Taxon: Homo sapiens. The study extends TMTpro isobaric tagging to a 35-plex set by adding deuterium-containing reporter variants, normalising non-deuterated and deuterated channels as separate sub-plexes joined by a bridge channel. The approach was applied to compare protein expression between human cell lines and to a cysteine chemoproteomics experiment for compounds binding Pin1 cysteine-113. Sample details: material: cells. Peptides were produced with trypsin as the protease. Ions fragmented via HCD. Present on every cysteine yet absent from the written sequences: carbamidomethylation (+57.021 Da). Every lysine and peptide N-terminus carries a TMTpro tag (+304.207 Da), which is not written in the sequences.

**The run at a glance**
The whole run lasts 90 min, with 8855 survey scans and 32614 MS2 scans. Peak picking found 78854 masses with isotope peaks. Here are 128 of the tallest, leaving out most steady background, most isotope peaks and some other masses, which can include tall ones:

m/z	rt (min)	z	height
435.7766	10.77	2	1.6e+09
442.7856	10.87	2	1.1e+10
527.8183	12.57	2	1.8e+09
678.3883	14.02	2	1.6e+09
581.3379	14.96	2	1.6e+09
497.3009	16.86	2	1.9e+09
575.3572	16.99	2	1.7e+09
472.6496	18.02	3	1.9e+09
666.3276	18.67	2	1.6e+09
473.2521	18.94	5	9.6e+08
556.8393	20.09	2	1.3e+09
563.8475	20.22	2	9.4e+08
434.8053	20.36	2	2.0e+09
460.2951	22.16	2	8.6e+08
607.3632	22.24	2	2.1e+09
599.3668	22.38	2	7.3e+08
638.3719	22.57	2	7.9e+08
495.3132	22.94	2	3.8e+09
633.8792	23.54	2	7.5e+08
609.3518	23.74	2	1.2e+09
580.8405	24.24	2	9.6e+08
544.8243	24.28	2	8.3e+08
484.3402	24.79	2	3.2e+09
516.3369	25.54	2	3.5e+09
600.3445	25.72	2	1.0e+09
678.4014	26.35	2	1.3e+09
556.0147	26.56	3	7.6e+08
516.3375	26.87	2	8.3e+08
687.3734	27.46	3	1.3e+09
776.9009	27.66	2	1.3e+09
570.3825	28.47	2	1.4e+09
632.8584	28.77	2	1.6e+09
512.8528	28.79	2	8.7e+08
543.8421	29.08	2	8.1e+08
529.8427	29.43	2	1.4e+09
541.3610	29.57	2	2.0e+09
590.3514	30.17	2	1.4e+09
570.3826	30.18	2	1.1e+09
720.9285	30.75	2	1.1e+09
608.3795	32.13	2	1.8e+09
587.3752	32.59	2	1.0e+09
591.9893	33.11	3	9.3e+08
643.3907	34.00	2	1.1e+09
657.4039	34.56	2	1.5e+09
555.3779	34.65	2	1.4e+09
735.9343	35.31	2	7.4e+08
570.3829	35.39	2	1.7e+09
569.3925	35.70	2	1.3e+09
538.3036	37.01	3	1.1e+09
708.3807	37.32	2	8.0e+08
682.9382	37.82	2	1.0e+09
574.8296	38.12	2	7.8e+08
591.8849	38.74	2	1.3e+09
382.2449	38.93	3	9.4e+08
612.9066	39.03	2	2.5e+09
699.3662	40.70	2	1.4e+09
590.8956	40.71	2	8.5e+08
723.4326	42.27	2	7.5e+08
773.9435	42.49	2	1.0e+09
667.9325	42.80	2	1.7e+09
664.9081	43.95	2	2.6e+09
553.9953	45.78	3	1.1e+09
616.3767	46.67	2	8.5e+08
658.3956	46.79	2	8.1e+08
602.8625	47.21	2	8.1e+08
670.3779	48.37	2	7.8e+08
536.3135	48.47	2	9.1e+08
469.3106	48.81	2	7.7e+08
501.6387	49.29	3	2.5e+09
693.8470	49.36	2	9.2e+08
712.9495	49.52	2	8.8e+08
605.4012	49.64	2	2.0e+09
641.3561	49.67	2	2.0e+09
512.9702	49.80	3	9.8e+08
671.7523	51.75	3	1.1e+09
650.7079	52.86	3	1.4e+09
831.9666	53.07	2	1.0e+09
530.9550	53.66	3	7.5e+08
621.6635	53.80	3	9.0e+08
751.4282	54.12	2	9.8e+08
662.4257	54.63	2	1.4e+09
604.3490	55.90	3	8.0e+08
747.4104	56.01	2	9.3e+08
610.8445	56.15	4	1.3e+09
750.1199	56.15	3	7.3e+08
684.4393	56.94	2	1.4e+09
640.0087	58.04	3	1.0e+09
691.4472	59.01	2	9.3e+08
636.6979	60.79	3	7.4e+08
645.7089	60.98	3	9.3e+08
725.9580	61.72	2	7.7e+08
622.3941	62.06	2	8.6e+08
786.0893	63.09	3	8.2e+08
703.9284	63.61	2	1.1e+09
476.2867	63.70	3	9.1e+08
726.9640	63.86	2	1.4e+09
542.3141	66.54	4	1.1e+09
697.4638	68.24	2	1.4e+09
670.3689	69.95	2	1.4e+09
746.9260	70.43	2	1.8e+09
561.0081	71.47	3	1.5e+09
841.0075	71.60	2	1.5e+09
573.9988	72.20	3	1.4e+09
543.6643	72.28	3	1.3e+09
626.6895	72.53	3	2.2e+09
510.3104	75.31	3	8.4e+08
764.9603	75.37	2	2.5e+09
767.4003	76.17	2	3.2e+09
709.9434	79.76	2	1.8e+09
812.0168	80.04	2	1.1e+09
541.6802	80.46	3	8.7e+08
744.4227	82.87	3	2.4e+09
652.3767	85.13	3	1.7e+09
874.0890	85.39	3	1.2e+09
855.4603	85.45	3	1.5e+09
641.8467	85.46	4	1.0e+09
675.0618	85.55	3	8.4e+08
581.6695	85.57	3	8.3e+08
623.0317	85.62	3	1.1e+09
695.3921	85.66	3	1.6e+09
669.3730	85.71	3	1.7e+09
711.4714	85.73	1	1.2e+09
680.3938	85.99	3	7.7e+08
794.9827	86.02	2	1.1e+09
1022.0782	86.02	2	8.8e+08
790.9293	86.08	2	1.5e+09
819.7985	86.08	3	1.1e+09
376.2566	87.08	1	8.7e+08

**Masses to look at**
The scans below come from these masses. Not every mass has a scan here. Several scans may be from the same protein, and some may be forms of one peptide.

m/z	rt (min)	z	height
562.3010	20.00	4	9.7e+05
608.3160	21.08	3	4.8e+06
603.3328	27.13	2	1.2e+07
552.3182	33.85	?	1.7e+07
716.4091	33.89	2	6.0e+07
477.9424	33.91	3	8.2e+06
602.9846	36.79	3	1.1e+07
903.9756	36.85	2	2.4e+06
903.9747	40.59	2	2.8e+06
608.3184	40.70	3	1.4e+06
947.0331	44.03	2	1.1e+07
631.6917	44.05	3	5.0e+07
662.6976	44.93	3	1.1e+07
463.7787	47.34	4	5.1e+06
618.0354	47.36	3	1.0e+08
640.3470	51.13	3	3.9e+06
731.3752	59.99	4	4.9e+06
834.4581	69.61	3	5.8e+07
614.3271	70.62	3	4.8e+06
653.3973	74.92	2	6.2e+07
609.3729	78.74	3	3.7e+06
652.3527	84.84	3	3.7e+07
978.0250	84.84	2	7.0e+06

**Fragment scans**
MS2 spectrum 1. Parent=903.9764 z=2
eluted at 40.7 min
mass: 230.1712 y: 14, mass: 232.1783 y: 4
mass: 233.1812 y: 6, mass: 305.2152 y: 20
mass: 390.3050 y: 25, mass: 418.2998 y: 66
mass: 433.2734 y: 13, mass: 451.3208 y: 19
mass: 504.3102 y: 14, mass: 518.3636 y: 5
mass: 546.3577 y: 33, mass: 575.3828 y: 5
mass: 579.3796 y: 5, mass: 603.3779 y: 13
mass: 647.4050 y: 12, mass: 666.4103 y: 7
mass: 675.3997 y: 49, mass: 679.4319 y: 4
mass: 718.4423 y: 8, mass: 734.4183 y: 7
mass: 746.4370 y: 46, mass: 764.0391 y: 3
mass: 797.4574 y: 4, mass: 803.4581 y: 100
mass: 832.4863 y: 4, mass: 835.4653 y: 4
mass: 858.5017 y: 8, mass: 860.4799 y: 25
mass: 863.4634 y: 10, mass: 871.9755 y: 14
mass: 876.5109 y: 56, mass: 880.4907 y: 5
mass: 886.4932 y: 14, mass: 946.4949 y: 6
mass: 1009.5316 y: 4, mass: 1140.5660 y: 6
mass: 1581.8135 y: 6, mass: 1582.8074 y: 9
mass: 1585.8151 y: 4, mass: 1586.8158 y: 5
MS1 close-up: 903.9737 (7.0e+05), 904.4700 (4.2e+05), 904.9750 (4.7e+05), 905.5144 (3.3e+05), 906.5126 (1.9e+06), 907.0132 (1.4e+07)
Interpretation: QAVMEM(+15.99)MSQK - 0.85; else QAVMEMM(+15.99)SQK - 0.05
Positional isomers that this scan does not fully resolve.
Source protein: Prefoldin subunit 5 (PFDN5, Q99471)
Peak identities for the leading candidate: cleaved tag (305.22); b1 (433.27); y1 (451.32); b2 (504.31); a3 (575.38); y2 (579.38); b3 (603.38); y3 (666.41); b4 (734.42); y4 (797.46); a5 (835.47); b5 (863.46); precursor-CH4SO^2 (871.98); y5-CH4SO (880.49); b6-CH4SO (946.49); y6-CH4SO (1009.53); y7-CH4SO (1140.57)

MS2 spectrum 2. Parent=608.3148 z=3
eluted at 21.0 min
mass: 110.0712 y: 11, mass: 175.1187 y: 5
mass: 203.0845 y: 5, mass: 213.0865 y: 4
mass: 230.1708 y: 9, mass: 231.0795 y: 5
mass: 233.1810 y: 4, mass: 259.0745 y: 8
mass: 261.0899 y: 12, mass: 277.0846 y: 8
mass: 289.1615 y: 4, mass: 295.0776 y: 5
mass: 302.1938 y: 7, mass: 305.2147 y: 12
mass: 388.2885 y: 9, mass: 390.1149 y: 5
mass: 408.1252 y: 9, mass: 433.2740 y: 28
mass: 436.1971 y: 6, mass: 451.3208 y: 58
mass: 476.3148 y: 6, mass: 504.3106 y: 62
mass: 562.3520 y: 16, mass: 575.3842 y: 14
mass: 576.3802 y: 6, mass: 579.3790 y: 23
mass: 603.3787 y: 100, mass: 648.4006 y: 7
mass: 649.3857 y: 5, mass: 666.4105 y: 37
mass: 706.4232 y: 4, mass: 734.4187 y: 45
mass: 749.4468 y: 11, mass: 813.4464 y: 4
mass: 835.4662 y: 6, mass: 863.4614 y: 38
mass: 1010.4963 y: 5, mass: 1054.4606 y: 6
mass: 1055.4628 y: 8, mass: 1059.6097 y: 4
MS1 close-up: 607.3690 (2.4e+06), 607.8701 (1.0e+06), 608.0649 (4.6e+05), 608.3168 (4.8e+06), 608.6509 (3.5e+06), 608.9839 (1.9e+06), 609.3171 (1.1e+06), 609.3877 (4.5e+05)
Against scan 1, the neutral mass is about 15.98 Da heavier. The peaks in common include scan 1's b1, b2, b3, b4, b5, y1, y2 and y3. Shifted by that mass: scan 1's y4 to 813.45.
Interpretation: QAVMEM(+15.99)M(+15.99)SQK - 0.99
Source protein: Prefoldin subunit 5 (PFDN5, Q99471)
Peak identities: EM(+15.99)-H2O internal (259.07); ME internal (261.09); EM(+15.99) internal (277.08); M(+15.99)M(+15.99) internal (295.08); cleaved tag (305.21); MEM(+15.99)-H2O internal (390.11); MEM(+15.99) internal (408.13); b1 (433.27); y1 (451.32); a2 (476.31); b2 (504.31); y2-NH3 (562.35); a3 (575.38); y2 (579.38); b3 (603.38); y3-H2O (648.40); y3-NH3 (649.39); y3 (666.41); a4 (706.42); b4 (734.42); y4-CH4SO (749.45); y4 (813.45); a5 (835.47); b5 (863.46); b6 (1010.50)

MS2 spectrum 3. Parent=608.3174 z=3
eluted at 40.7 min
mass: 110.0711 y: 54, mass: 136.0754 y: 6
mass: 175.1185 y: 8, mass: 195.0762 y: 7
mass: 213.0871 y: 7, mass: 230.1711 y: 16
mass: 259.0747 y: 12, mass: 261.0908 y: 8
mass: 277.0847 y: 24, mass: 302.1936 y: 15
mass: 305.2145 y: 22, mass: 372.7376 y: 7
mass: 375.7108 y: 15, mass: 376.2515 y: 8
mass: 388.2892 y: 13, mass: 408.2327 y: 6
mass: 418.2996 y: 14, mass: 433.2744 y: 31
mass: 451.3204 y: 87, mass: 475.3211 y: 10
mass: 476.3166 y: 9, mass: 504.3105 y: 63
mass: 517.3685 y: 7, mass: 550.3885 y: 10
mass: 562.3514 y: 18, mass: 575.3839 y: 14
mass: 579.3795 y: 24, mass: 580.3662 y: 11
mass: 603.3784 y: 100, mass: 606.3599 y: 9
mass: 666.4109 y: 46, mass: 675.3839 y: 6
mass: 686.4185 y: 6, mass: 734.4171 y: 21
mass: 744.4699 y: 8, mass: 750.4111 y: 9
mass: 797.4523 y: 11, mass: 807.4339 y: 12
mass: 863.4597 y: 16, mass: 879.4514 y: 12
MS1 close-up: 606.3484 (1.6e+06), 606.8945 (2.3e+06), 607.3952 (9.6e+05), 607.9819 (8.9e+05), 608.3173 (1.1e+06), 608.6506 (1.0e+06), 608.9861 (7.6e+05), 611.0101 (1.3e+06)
Same precursor as scan 2, but 20 min later. A modification may sit on another residue here, which would move the fragments between the two sites. The peaks in common include scan 2's b1, b2, b3, y1, y2 and y3.
Interpretation: QAVM(+15.99)EM(+15.99)MSQK - 0.90; else QAVMEM(+15.99)M(+15.99)SQK - 0.05
Positional isomers that this scan does not fully resolve.
Source protein: Prefoldin subunit 5 (PFDN5, Q99471)
Peak identities for the leading candidate: M(+15.99)E-H2O internal (259.07); M(+15.99)E internal (277.08); cleaved tag (305.21); b1 (433.27); y1 (451.32); a2 (476.32); b2 (504.31); y2-NH3 (562.35); a3 (575.38); y2 (579.38); b3 (603.38); y3 (666.41); b4-CH4SO (686.42); b4 (750.41); y4 (797.45); b5 (879.45)

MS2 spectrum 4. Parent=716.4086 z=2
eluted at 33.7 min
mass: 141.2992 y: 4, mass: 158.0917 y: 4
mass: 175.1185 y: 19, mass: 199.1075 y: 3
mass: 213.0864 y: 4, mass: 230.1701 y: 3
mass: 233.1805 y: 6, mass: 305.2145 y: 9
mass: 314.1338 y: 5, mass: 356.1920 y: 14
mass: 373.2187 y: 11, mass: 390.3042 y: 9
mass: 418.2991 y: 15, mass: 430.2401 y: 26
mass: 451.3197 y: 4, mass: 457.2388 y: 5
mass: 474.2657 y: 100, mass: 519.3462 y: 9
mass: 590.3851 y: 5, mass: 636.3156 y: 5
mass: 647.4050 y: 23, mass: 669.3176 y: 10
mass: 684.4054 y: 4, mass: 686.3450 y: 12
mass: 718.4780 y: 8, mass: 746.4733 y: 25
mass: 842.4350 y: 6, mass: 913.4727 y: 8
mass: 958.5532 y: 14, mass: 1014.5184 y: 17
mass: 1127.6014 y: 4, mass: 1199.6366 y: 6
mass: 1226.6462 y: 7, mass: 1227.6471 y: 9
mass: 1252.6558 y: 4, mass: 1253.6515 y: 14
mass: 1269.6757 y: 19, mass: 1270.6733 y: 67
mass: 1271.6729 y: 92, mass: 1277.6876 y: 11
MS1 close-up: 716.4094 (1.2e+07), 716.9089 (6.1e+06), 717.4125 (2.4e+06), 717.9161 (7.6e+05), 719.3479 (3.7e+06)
Interpretation: LTAGVPDTPTR - 0.99
Source protein: Integrin beta-4 (ITGB4, P16144)
Peak identities: y1-NH3 (158.09); y1 (175.12); TP internal (199.11); PD internal (213.09); cleaved tag (305.21); PDT internal (314.13); y3-NH3 (356.19); y3 (373.22); a1 (390.30); b1 (418.30); y9^2 (457.24); y4 (474.27); b2 (519.35); b3 (590.39); b4 (647.41); y6-NH3 (669.32); y6 (686.35); a5 (718.48); b5 (746.47); y8 (842.44); y9 (913.47); b7 (958.55); y10 (1014.52)

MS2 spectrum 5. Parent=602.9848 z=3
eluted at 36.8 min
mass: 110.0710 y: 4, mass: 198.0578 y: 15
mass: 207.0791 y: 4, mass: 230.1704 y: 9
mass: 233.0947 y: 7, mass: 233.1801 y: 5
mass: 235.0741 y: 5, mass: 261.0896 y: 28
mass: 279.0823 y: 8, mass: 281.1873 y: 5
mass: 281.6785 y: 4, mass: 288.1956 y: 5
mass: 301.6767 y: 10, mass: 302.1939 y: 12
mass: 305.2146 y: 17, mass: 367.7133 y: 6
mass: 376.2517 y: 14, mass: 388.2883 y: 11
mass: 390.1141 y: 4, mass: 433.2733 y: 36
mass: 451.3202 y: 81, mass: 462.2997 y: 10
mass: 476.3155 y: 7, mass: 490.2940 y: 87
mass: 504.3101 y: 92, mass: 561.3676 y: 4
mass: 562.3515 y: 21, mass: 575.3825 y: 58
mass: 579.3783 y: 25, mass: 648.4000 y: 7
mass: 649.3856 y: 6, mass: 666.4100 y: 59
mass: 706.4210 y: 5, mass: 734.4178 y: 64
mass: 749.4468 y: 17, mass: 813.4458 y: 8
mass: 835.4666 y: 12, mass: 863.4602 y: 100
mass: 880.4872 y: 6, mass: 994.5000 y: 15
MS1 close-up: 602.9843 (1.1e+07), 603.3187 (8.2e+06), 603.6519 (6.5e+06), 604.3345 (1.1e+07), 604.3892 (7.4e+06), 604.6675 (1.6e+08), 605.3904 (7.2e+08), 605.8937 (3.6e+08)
Same neutral mass as scan 1, in a different charge state, but 4 min earlier. A modification may sit on another residue here, which would move the fragments between the two sites. Shared peaks include scan 1's b1, b2, b4, b5, y1, y2 and y3.
Interpretation: QAVMEMM(+15.99)SQK - 0.99
Source protein: Prefoldin subunit 5 (PFDN5, Q99471)
Peak identities: M(+15.99)S-CO internal (207.08); ME-CO internal (233.09); M(+15.99)S internal (235.07); ME internal (261.09); MM(+15.99) internal (279.08); y2-NH3^2 (281.68); cleaved tag (305.21); b1 (433.27); y1 (451.32); a2 (476.32); b2 (504.31); y2-H2O (561.37); y2-NH3 (562.35); a3 (575.38); y2 (579.38); y3-H2O (648.40); y3-NH3 (649.39); y3 (666.41); a4 (706.42); b4 (734.42); y4-CH4SO (749.45); y4 (813.45); a5 (835.47); b5 (863.46); y5-CH4SO (880.49); b6 (994.50)

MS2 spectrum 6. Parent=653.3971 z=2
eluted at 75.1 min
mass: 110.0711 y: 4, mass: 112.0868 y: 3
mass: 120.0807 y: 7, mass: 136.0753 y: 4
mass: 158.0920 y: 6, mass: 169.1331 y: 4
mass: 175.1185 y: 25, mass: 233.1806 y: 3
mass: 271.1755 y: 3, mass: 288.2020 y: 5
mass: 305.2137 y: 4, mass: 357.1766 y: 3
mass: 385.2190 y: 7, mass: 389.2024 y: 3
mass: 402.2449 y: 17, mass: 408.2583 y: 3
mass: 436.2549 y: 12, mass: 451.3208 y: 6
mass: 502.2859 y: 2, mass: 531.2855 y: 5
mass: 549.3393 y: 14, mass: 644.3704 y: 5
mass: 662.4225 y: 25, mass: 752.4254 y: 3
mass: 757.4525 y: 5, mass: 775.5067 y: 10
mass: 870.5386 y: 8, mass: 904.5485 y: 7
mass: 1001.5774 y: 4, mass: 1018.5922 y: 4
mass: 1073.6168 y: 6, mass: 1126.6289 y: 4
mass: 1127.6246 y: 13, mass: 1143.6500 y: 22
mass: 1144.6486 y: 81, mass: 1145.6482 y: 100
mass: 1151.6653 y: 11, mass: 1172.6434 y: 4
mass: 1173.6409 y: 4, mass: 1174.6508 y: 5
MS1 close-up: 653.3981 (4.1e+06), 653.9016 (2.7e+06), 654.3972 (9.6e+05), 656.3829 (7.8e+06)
Interpretation: MLLIENLR - 0.99
Source protein: Integrin beta-4 (ITGB4, P16144)
Peak identities: imm R-NH3 (112.09); y1-NH3 (158.09); y1 (175.12); y2-NH3 (271.18); y2 (288.20); cleaved tag (305.21); IEN internal (357.18); y3-NH3 (385.22); y3 (402.24); a1 (408.26); b1 (436.25); y4 (531.29); b2 (549.34); y5 (644.37); b3 (662.42); y6 (757.45); b4 (775.51); y7 (870.54); b5 (904.55); b6 (1018.59)

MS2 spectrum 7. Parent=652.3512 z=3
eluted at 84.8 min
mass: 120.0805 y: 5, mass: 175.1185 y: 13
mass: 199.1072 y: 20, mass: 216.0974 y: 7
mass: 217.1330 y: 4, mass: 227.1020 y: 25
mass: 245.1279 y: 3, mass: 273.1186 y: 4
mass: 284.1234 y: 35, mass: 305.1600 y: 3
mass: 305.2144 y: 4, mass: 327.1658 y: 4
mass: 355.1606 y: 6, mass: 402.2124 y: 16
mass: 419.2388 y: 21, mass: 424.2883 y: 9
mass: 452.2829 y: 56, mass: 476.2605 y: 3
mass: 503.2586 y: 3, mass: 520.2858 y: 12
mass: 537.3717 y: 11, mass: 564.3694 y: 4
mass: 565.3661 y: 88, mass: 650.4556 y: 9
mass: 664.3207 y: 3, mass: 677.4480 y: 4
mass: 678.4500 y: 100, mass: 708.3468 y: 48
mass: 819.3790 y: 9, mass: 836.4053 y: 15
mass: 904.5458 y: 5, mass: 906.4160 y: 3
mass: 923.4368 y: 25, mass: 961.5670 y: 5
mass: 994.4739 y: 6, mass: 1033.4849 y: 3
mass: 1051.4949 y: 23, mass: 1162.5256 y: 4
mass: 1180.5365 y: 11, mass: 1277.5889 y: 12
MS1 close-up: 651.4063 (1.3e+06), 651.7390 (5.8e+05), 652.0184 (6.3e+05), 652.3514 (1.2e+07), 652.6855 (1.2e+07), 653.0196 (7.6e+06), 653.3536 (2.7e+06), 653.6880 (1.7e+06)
Interpretation: FILPEGASQGMTPFR - 0.99
Source protein: Microtubule-actin cross-linking factor 1, isoforms 1/2/3/4/5 (MACF1, Q9UPN3)
Peak identities: imm F (120.08); y1 (175.12); TP internal (199.11); SQ internal (216.10); PF-CO internal (217.13); PE internal (227.10); PF internal (245.13); SQG internal (273.12); PEG internal (284.12); y2-NH3 (305.16); cleaved tag (305.21); PEGA internal (355.16); y3-NH3 (402.21); y3 (419.24); a1 (424.29); b1 (452.28); y4-NH3 (503.26); y4 (520.29); a2 (537.37); b2 (565.37); a3 (650.46); b3 (678.45); y6 (708.35); y7-NH3 (819.38); y7 (836.41); b5 (904.55); y8-NH3 (906.42); y8 (923.44); b6 (961.57); y9 (994.47); y10-H2O (1033.48); y10 (1051.49); y11-H2O (1162.53); y11 (1180.54); y12 (1277.59)

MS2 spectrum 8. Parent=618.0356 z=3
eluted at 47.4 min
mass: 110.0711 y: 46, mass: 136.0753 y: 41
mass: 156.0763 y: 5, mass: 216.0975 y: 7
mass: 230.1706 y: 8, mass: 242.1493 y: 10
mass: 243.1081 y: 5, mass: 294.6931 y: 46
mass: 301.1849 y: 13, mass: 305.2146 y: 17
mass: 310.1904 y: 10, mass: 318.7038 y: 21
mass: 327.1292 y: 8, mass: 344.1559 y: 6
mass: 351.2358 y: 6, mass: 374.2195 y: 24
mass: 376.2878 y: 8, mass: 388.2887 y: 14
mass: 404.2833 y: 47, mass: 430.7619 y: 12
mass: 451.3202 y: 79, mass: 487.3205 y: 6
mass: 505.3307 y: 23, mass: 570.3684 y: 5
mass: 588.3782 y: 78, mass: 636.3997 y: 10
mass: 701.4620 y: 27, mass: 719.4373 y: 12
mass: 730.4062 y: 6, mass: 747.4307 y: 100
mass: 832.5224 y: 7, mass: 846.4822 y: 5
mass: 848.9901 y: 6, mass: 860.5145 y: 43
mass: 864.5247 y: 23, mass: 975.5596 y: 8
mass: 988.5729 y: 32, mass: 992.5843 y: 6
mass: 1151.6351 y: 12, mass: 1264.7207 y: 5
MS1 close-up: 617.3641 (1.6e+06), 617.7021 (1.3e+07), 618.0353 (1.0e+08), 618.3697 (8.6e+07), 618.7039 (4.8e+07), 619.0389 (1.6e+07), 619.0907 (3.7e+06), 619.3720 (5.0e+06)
Interpretation: VTNQLQYLHK - 0.99
Source protein: Bromodomain-containing protein 2 (BRD2, P25440)
Peak identities: imm H (110.07); imm Y (136.08); TN internal (216.10); QL internal (242.15); NQ internal (243.11); y2^2 (294.69); cleaved tag (305.21); TNQ internal (344.16); y3^2 (351.24); a1 (376.29); b1 (404.28); y1 (451.32); b2-H2O (487.32); b2 (505.33); y2-H2O (570.37); y2 (588.38); y3 (701.46); a4 (719.44); b4-NH3 (730.41); b4 (747.43); a5 (832.52); b5 (860.51); y4 (864.52); y5-NH3 (975.56); b6 (988.57); y5 (992.58); b7 (1151.64); b8 (1264.72)

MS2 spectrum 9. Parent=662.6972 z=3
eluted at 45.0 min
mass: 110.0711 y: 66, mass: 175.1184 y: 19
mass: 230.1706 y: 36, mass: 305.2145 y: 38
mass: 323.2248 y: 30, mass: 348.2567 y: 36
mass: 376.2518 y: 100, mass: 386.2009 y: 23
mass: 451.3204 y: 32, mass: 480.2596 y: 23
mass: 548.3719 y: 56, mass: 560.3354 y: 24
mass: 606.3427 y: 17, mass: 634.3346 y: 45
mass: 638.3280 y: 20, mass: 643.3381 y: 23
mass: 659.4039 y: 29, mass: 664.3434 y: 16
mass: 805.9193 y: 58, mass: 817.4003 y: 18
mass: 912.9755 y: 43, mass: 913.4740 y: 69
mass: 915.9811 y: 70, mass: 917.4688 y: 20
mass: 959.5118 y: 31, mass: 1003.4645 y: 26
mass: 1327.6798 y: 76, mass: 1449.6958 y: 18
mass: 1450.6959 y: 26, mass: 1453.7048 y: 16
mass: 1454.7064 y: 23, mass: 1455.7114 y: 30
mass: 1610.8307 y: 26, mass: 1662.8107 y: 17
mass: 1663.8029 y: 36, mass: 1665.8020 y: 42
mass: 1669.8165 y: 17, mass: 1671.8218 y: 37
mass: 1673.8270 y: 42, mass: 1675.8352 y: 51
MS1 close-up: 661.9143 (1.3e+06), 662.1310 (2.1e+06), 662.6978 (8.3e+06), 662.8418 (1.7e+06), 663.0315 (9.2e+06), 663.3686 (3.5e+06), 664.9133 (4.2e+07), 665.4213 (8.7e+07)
Interpretation: APSVPAAEPEYPK and a sodium ion in place of a proton (+21.982 Da), position not fixed by the fragments - 0.90
Source protein: Adenylate kinase 2, mitochondrial (AK2, P54819)
Peak identities: cleaved tag (305.21); a1 (348.26); b1 (376.25); y1 (451.32); y5^2 (480.26); y2 (548.37); b3 (560.34); b4 (659.40); y9^2 (664.34); y12^2 (805.92); y5 (959.51); y9 (1327.68); y12 (1610.83)

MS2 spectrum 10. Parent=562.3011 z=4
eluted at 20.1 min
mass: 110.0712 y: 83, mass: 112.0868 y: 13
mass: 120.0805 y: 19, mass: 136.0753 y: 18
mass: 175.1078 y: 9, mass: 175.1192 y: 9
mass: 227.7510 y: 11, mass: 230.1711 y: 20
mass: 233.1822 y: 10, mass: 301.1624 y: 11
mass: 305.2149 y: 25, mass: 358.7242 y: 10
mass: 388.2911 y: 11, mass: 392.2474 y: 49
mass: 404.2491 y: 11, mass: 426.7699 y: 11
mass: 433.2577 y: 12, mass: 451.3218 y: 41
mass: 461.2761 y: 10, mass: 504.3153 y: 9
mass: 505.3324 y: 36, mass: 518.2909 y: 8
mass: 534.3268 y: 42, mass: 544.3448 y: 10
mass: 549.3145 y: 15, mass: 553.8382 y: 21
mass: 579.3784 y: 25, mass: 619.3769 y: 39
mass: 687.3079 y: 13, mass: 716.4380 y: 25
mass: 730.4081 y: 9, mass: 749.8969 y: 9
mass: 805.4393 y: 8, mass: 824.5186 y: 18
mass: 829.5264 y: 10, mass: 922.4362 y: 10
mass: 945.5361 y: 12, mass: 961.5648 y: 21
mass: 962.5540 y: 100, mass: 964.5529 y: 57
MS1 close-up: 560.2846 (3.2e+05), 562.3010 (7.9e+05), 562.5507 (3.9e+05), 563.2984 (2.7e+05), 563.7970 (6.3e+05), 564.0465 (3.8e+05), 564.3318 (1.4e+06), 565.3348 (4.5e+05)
Interpretation: SLNEGENTHMIHQK - 0.99
Source protein: Elongation factor-like GTPase 1 (EFL1, Q7Z2Z2)
Peak identities: imm H (110.07); cleaved tag (305.21); y3^2 (358.72); b1 (392.25); y1 (451.32); b2 (505.33); y6^2 (549.31); y2 (579.38); b3 (619.38); y3 (716.44); b4-H2O (730.41); y10^2 (749.90); b5 (805.44); y4 (829.53)

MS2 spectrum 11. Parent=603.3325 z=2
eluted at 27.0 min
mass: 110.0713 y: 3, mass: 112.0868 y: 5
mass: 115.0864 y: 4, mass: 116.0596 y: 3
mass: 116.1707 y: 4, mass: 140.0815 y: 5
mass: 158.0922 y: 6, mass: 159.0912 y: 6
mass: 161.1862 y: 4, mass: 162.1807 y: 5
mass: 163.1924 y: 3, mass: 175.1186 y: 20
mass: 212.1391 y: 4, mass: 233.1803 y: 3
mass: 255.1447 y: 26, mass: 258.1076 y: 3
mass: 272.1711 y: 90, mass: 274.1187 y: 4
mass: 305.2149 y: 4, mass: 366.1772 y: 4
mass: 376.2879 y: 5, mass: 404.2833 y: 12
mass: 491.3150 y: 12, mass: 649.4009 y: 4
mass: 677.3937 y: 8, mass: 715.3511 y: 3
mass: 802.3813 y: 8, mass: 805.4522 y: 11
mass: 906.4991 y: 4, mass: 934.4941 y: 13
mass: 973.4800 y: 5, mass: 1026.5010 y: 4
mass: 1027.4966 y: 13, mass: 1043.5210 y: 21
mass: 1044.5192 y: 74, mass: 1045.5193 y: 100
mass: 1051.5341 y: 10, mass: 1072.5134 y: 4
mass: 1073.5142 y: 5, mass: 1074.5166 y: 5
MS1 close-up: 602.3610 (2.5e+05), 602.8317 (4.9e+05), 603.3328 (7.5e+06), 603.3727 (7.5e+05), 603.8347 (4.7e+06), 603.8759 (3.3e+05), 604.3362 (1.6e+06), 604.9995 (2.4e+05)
Interpretation: VSWQEPR - 0.99
Source protein: Integrin beta-4 (ITGB4, P16144)
Peak identities: imm R-NH3 (112.09); y1-NH3 (158.09); imm W (159.09); y1 (175.12); y2-NH3 (255.14); QE internal (258.11); y2 (272.17); SW internal (274.12); cleaved tag (305.21); a1 (376.29); b1 (404.28); b2 (491.32); a3 (649.40); b3 (677.39); y5 (715.35); y6 (802.38); b4 (805.45); a5 (906.50); b5 (934.49)

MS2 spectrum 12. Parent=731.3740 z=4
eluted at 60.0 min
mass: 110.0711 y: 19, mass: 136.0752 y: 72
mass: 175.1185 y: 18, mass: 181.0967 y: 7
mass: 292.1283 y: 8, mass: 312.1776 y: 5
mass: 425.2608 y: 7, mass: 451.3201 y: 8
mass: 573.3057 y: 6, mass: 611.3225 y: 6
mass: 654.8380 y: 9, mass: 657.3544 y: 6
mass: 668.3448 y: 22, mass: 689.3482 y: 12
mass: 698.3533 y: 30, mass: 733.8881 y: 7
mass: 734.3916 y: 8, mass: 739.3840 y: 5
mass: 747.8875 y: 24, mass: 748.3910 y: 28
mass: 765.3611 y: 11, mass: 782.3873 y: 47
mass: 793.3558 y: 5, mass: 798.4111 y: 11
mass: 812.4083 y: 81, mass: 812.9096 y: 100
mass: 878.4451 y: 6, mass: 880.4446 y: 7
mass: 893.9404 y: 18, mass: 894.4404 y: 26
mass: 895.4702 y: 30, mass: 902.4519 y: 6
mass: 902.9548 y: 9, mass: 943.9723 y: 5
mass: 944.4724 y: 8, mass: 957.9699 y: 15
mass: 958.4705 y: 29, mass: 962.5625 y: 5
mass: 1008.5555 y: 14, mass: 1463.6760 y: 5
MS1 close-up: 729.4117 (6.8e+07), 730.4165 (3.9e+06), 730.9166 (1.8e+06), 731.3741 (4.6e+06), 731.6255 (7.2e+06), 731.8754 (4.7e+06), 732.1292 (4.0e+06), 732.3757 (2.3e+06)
Interpretation: CERPLQGYSVEYQLLNGGELHR - 0.99
Source protein: Integrin beta-4 (ITGB4, P16144)
Peak identities: imm H (110.07); imm Y (136.08); y1 (175.12); YQ internal (292.13); y2 (312.18); y3 (425.26); b7^2 (573.31); y5 (611.32); b8^2 (654.84); y6 (668.34); b9-H2O^2 (689.35); b9^2 (698.35); b10^2 (747.89); b10^2 isotope (748.39); y7-NH3 (765.36); y7 (782.39); b11^2 (812.41); b11^2 isotope (812.91); y8-NH3 (878.45); y15-H2O^2 (880.44); b12^2 (893.94); b12^2 isotope (894.44); y8 (895.47); b13^2 (957.97); b13^2 isotope (958.47); y9 (1008.56)

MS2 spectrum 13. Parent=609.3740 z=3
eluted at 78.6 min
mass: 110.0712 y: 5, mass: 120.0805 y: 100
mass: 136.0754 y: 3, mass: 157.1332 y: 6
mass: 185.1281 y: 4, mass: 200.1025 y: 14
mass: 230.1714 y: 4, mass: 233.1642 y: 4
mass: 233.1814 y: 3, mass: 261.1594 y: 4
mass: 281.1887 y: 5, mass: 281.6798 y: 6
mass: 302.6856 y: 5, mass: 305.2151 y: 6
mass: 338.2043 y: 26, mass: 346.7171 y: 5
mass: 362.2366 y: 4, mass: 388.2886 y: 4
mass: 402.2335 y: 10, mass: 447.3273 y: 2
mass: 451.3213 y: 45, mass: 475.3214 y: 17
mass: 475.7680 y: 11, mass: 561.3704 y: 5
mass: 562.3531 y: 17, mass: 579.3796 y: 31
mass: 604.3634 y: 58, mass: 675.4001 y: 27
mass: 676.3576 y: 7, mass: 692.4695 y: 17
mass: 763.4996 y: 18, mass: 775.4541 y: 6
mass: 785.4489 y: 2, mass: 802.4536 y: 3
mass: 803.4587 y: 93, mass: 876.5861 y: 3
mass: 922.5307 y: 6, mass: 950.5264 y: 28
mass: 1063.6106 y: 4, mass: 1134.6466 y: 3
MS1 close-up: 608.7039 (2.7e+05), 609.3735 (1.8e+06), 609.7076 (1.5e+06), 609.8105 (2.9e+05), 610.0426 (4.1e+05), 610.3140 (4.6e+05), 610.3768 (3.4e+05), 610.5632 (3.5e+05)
Interpretation: GIEAQFLALQK - 0.99
Source protein: E3 ubiquitin-protein ligase SMURF1 (SMURF1, Q9HCE7) (or a close relative)
Peak identities: imm F (120.08); LA-CO internal (157.13); LA internal (185.13); AQ internal (200.10); FL-CO internal (233.16); FL internal (261.16); y2-NH3^2 (281.68); cleaved tag (305.22); b1 (362.24); a2 (447.33); y1 (451.32); b2 (475.32); y2-H2O (561.37); y2-NH3 (562.35); y2 (579.38); b3 (604.36); b4 (675.40); y3 (692.47); y4 (763.50); b5-H2O (785.45); b5 (803.46); y5 (876.59); a6 (922.53); b6 (950.53); b7 (1063.61); b8 (1134.65)

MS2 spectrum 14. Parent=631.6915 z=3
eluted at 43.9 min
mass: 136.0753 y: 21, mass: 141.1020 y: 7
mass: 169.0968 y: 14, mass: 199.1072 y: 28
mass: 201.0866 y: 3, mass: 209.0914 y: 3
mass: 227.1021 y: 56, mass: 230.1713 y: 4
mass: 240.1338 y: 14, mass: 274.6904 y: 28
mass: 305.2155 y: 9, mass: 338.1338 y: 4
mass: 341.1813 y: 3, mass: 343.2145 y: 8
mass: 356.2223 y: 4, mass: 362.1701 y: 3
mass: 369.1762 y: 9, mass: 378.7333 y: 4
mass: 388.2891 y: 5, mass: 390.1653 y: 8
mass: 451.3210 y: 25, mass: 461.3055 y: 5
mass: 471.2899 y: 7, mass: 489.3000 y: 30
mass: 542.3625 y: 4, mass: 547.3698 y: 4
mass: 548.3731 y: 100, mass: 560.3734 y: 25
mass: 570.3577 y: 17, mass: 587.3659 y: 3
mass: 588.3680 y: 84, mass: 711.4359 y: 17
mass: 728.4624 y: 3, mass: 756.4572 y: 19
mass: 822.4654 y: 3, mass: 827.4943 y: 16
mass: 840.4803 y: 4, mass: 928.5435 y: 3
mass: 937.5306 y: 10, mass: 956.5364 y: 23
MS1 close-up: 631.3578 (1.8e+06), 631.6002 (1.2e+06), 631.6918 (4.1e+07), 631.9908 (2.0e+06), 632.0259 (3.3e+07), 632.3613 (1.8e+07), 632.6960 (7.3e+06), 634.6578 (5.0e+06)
Interpretation: PSVPAAEPEYPK - 0.99
Source protein: Adenylate kinase 2, mitochondrial (AK2, P54819)
Peak identities: imm Y (136.08); PA-CO internal (141.10); PA internal (169.10); EP-CO internal (199.11); AE internal (201.09); EP-H2O internal (209.09); EP internal (227.10); PAA internal (240.13); y2^2 (274.69); cleaved tag (305.22); y3^2 (356.22); PAAE internal (369.18); PEY internal (390.17); y1 (451.32); a2 (461.31); b2-H2O (471.29); b2 (489.30); y2 (548.37); a3 (560.37); b3-H2O (570.36); b3 (588.37); y3 (711.44); a5 (728.46); b5 (756.46); y4-H2O (822.47); b6 (827.49); y4 (840.48); a7 (928.54); y5 (937.53); b7 (956.54)

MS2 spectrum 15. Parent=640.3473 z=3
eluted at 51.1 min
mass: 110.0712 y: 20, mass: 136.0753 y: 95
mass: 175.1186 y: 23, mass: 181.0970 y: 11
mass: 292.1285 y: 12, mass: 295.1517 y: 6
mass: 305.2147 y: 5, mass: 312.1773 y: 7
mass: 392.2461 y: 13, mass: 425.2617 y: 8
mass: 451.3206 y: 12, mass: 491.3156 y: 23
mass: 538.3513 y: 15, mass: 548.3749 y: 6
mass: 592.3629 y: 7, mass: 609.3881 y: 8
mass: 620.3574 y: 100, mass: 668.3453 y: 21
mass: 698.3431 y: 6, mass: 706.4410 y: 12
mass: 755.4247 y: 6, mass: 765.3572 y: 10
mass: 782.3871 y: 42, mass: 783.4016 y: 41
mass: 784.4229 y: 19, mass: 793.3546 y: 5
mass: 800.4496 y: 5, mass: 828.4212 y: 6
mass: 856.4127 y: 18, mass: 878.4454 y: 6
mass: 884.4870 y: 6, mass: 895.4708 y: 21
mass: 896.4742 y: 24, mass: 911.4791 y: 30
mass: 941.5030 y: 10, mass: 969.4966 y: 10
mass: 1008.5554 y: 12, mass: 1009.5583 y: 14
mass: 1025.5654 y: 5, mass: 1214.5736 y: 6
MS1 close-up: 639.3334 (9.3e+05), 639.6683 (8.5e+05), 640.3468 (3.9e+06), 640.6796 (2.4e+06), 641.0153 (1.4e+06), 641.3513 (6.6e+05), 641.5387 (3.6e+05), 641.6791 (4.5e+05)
Relative to scan 12, this peptide measures about 1003.45 Da lighter. Recurring here: that scan's y1, y2, y3, y6, y7, y8 and y9.
Interpretation: SVEYQLLNGGELHR - 0.99
Source protein: Integrin beta-4 (ITGB4, P16144)
Peak identities: imm H (110.07); imm Y (136.08); y1 (175.12); YQ internal (292.13); y2-NH3 (295.15); cleaved tag (305.21); y2 (312.18); b1 (392.25); y3 (425.26); b2 (491.32); a3 (592.36); b3 (620.36); y6 (668.35); y7-NH3 (765.36); y7 (782.39); y8-NH3 (878.45); y8 (895.47); b5 (911.48); y9 (1008.56); y9 isotope (1009.56)

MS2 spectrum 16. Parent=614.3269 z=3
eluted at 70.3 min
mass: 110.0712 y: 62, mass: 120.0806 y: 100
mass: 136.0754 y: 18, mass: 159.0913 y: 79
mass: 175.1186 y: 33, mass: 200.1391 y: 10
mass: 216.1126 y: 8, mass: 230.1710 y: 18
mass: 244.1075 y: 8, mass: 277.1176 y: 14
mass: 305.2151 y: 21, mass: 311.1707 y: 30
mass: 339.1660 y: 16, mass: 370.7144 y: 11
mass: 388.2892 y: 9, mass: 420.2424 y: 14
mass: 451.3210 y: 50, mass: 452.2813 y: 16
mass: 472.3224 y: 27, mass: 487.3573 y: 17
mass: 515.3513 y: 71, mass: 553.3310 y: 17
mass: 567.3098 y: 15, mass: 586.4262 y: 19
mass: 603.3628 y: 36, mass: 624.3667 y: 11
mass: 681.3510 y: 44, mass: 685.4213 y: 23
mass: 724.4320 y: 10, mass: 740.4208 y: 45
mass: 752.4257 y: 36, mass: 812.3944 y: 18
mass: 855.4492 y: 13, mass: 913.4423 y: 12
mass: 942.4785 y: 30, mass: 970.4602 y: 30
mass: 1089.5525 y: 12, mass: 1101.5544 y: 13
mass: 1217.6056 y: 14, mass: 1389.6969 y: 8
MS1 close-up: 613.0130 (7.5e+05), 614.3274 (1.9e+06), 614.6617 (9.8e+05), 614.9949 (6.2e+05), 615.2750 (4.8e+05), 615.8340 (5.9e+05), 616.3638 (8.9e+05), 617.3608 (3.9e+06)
Interpretation: FTAGAFSDHMALLR - 0.99
Source protein: 3'-5' RNA helicase YTHDC2 (YTHDC2, Q9H6S0)
Peak identities: imm H (110.07); imm F (120.08); y1 (175.12); cleaved tag (305.22); y6^2 (370.71); b1 (452.28); y4 (472.32); b2 (553.33); y5 (603.36); b3 (624.37); a5 (724.43); y6 (740.42); b5 (752.43); y7 (855.45); y8 (942.48); y9 (1089.55); b8 (1101.55); y11 (1217.61); y13 (1389.70)

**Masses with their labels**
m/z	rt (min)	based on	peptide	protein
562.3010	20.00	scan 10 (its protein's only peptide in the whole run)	SLNEGENTHMIHQK	EFL1 (rests on one peptide)
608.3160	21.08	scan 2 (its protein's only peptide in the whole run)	QAVMEM(+15.99)M(+15.99)SQK	PFDN5 (rests on one peptide)
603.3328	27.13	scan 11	VSWQEPR	ITGB4
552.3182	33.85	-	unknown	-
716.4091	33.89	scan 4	LTAGVPDTPTR	ITGB4
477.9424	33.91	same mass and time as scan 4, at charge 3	LTAGVPDTPTR	ITGB4
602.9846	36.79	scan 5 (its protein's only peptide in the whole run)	QAVMEMM(+15.99)SQK	PFDN5 (rests on one peptide)
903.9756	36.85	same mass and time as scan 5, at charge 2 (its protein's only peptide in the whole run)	QAVMEMM(+15.99)SQK	PFDN5 (rests on one peptide)
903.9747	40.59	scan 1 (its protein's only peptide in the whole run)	QAVMEM(+15.99)MSQK (site uncertain)	PFDN5 (rests on one peptide)
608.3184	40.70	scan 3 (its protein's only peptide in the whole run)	QAVM(+15.99)EM(+15.99)MSQK (site uncertain)	PFDN5 (rests on one peptide)
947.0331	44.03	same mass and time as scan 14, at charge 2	PSVPAAEPEYPK	AK2
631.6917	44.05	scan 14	PSVPAAEPEYPK	AK2
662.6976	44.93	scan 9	APSVPAAEPEYPK + a sodium ion in place of a proton (+21.982 Da) (site open)	AK2
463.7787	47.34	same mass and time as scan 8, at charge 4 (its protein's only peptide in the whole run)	VTNQLQYLHK	BRD2 (rests on one peptide)
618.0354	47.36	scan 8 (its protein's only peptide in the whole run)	VTNQLQYLHK	BRD2 (rests on one peptide)
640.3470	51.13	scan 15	SVEYQLLNGGELHR	ITGB4
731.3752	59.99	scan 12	CERPLQGYSVEYQLLNGGELHR	ITGB4
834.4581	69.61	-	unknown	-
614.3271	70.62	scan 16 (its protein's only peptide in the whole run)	FTAGAFSDHMALLR	YTHDC2 (rests on one peptide)
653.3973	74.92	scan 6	MLLIENLR	ITGB4
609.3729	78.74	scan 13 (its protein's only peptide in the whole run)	GIEAQFLALQK	SMURF1 (or a close relative) (rests on one peptide)
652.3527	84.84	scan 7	FILPEGASQGMTPFR	MACF1
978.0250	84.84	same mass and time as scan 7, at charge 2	FILPEGASQGMTPFR	MACF1

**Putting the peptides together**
- Scans 4, 6, 11, 12 and 15: 5 peptides of Integrin beta-4 (ITGB4, P16144). These scans cover residues 1282-1289, 1523-1533 and 1546-1574 of its 1822 residues.
- Scans 9 and 14: 2 peptides of Adenylate kinase 2, mitochondrial (AK2, P54819). These scans cover residues 2-14 of its 239 residues.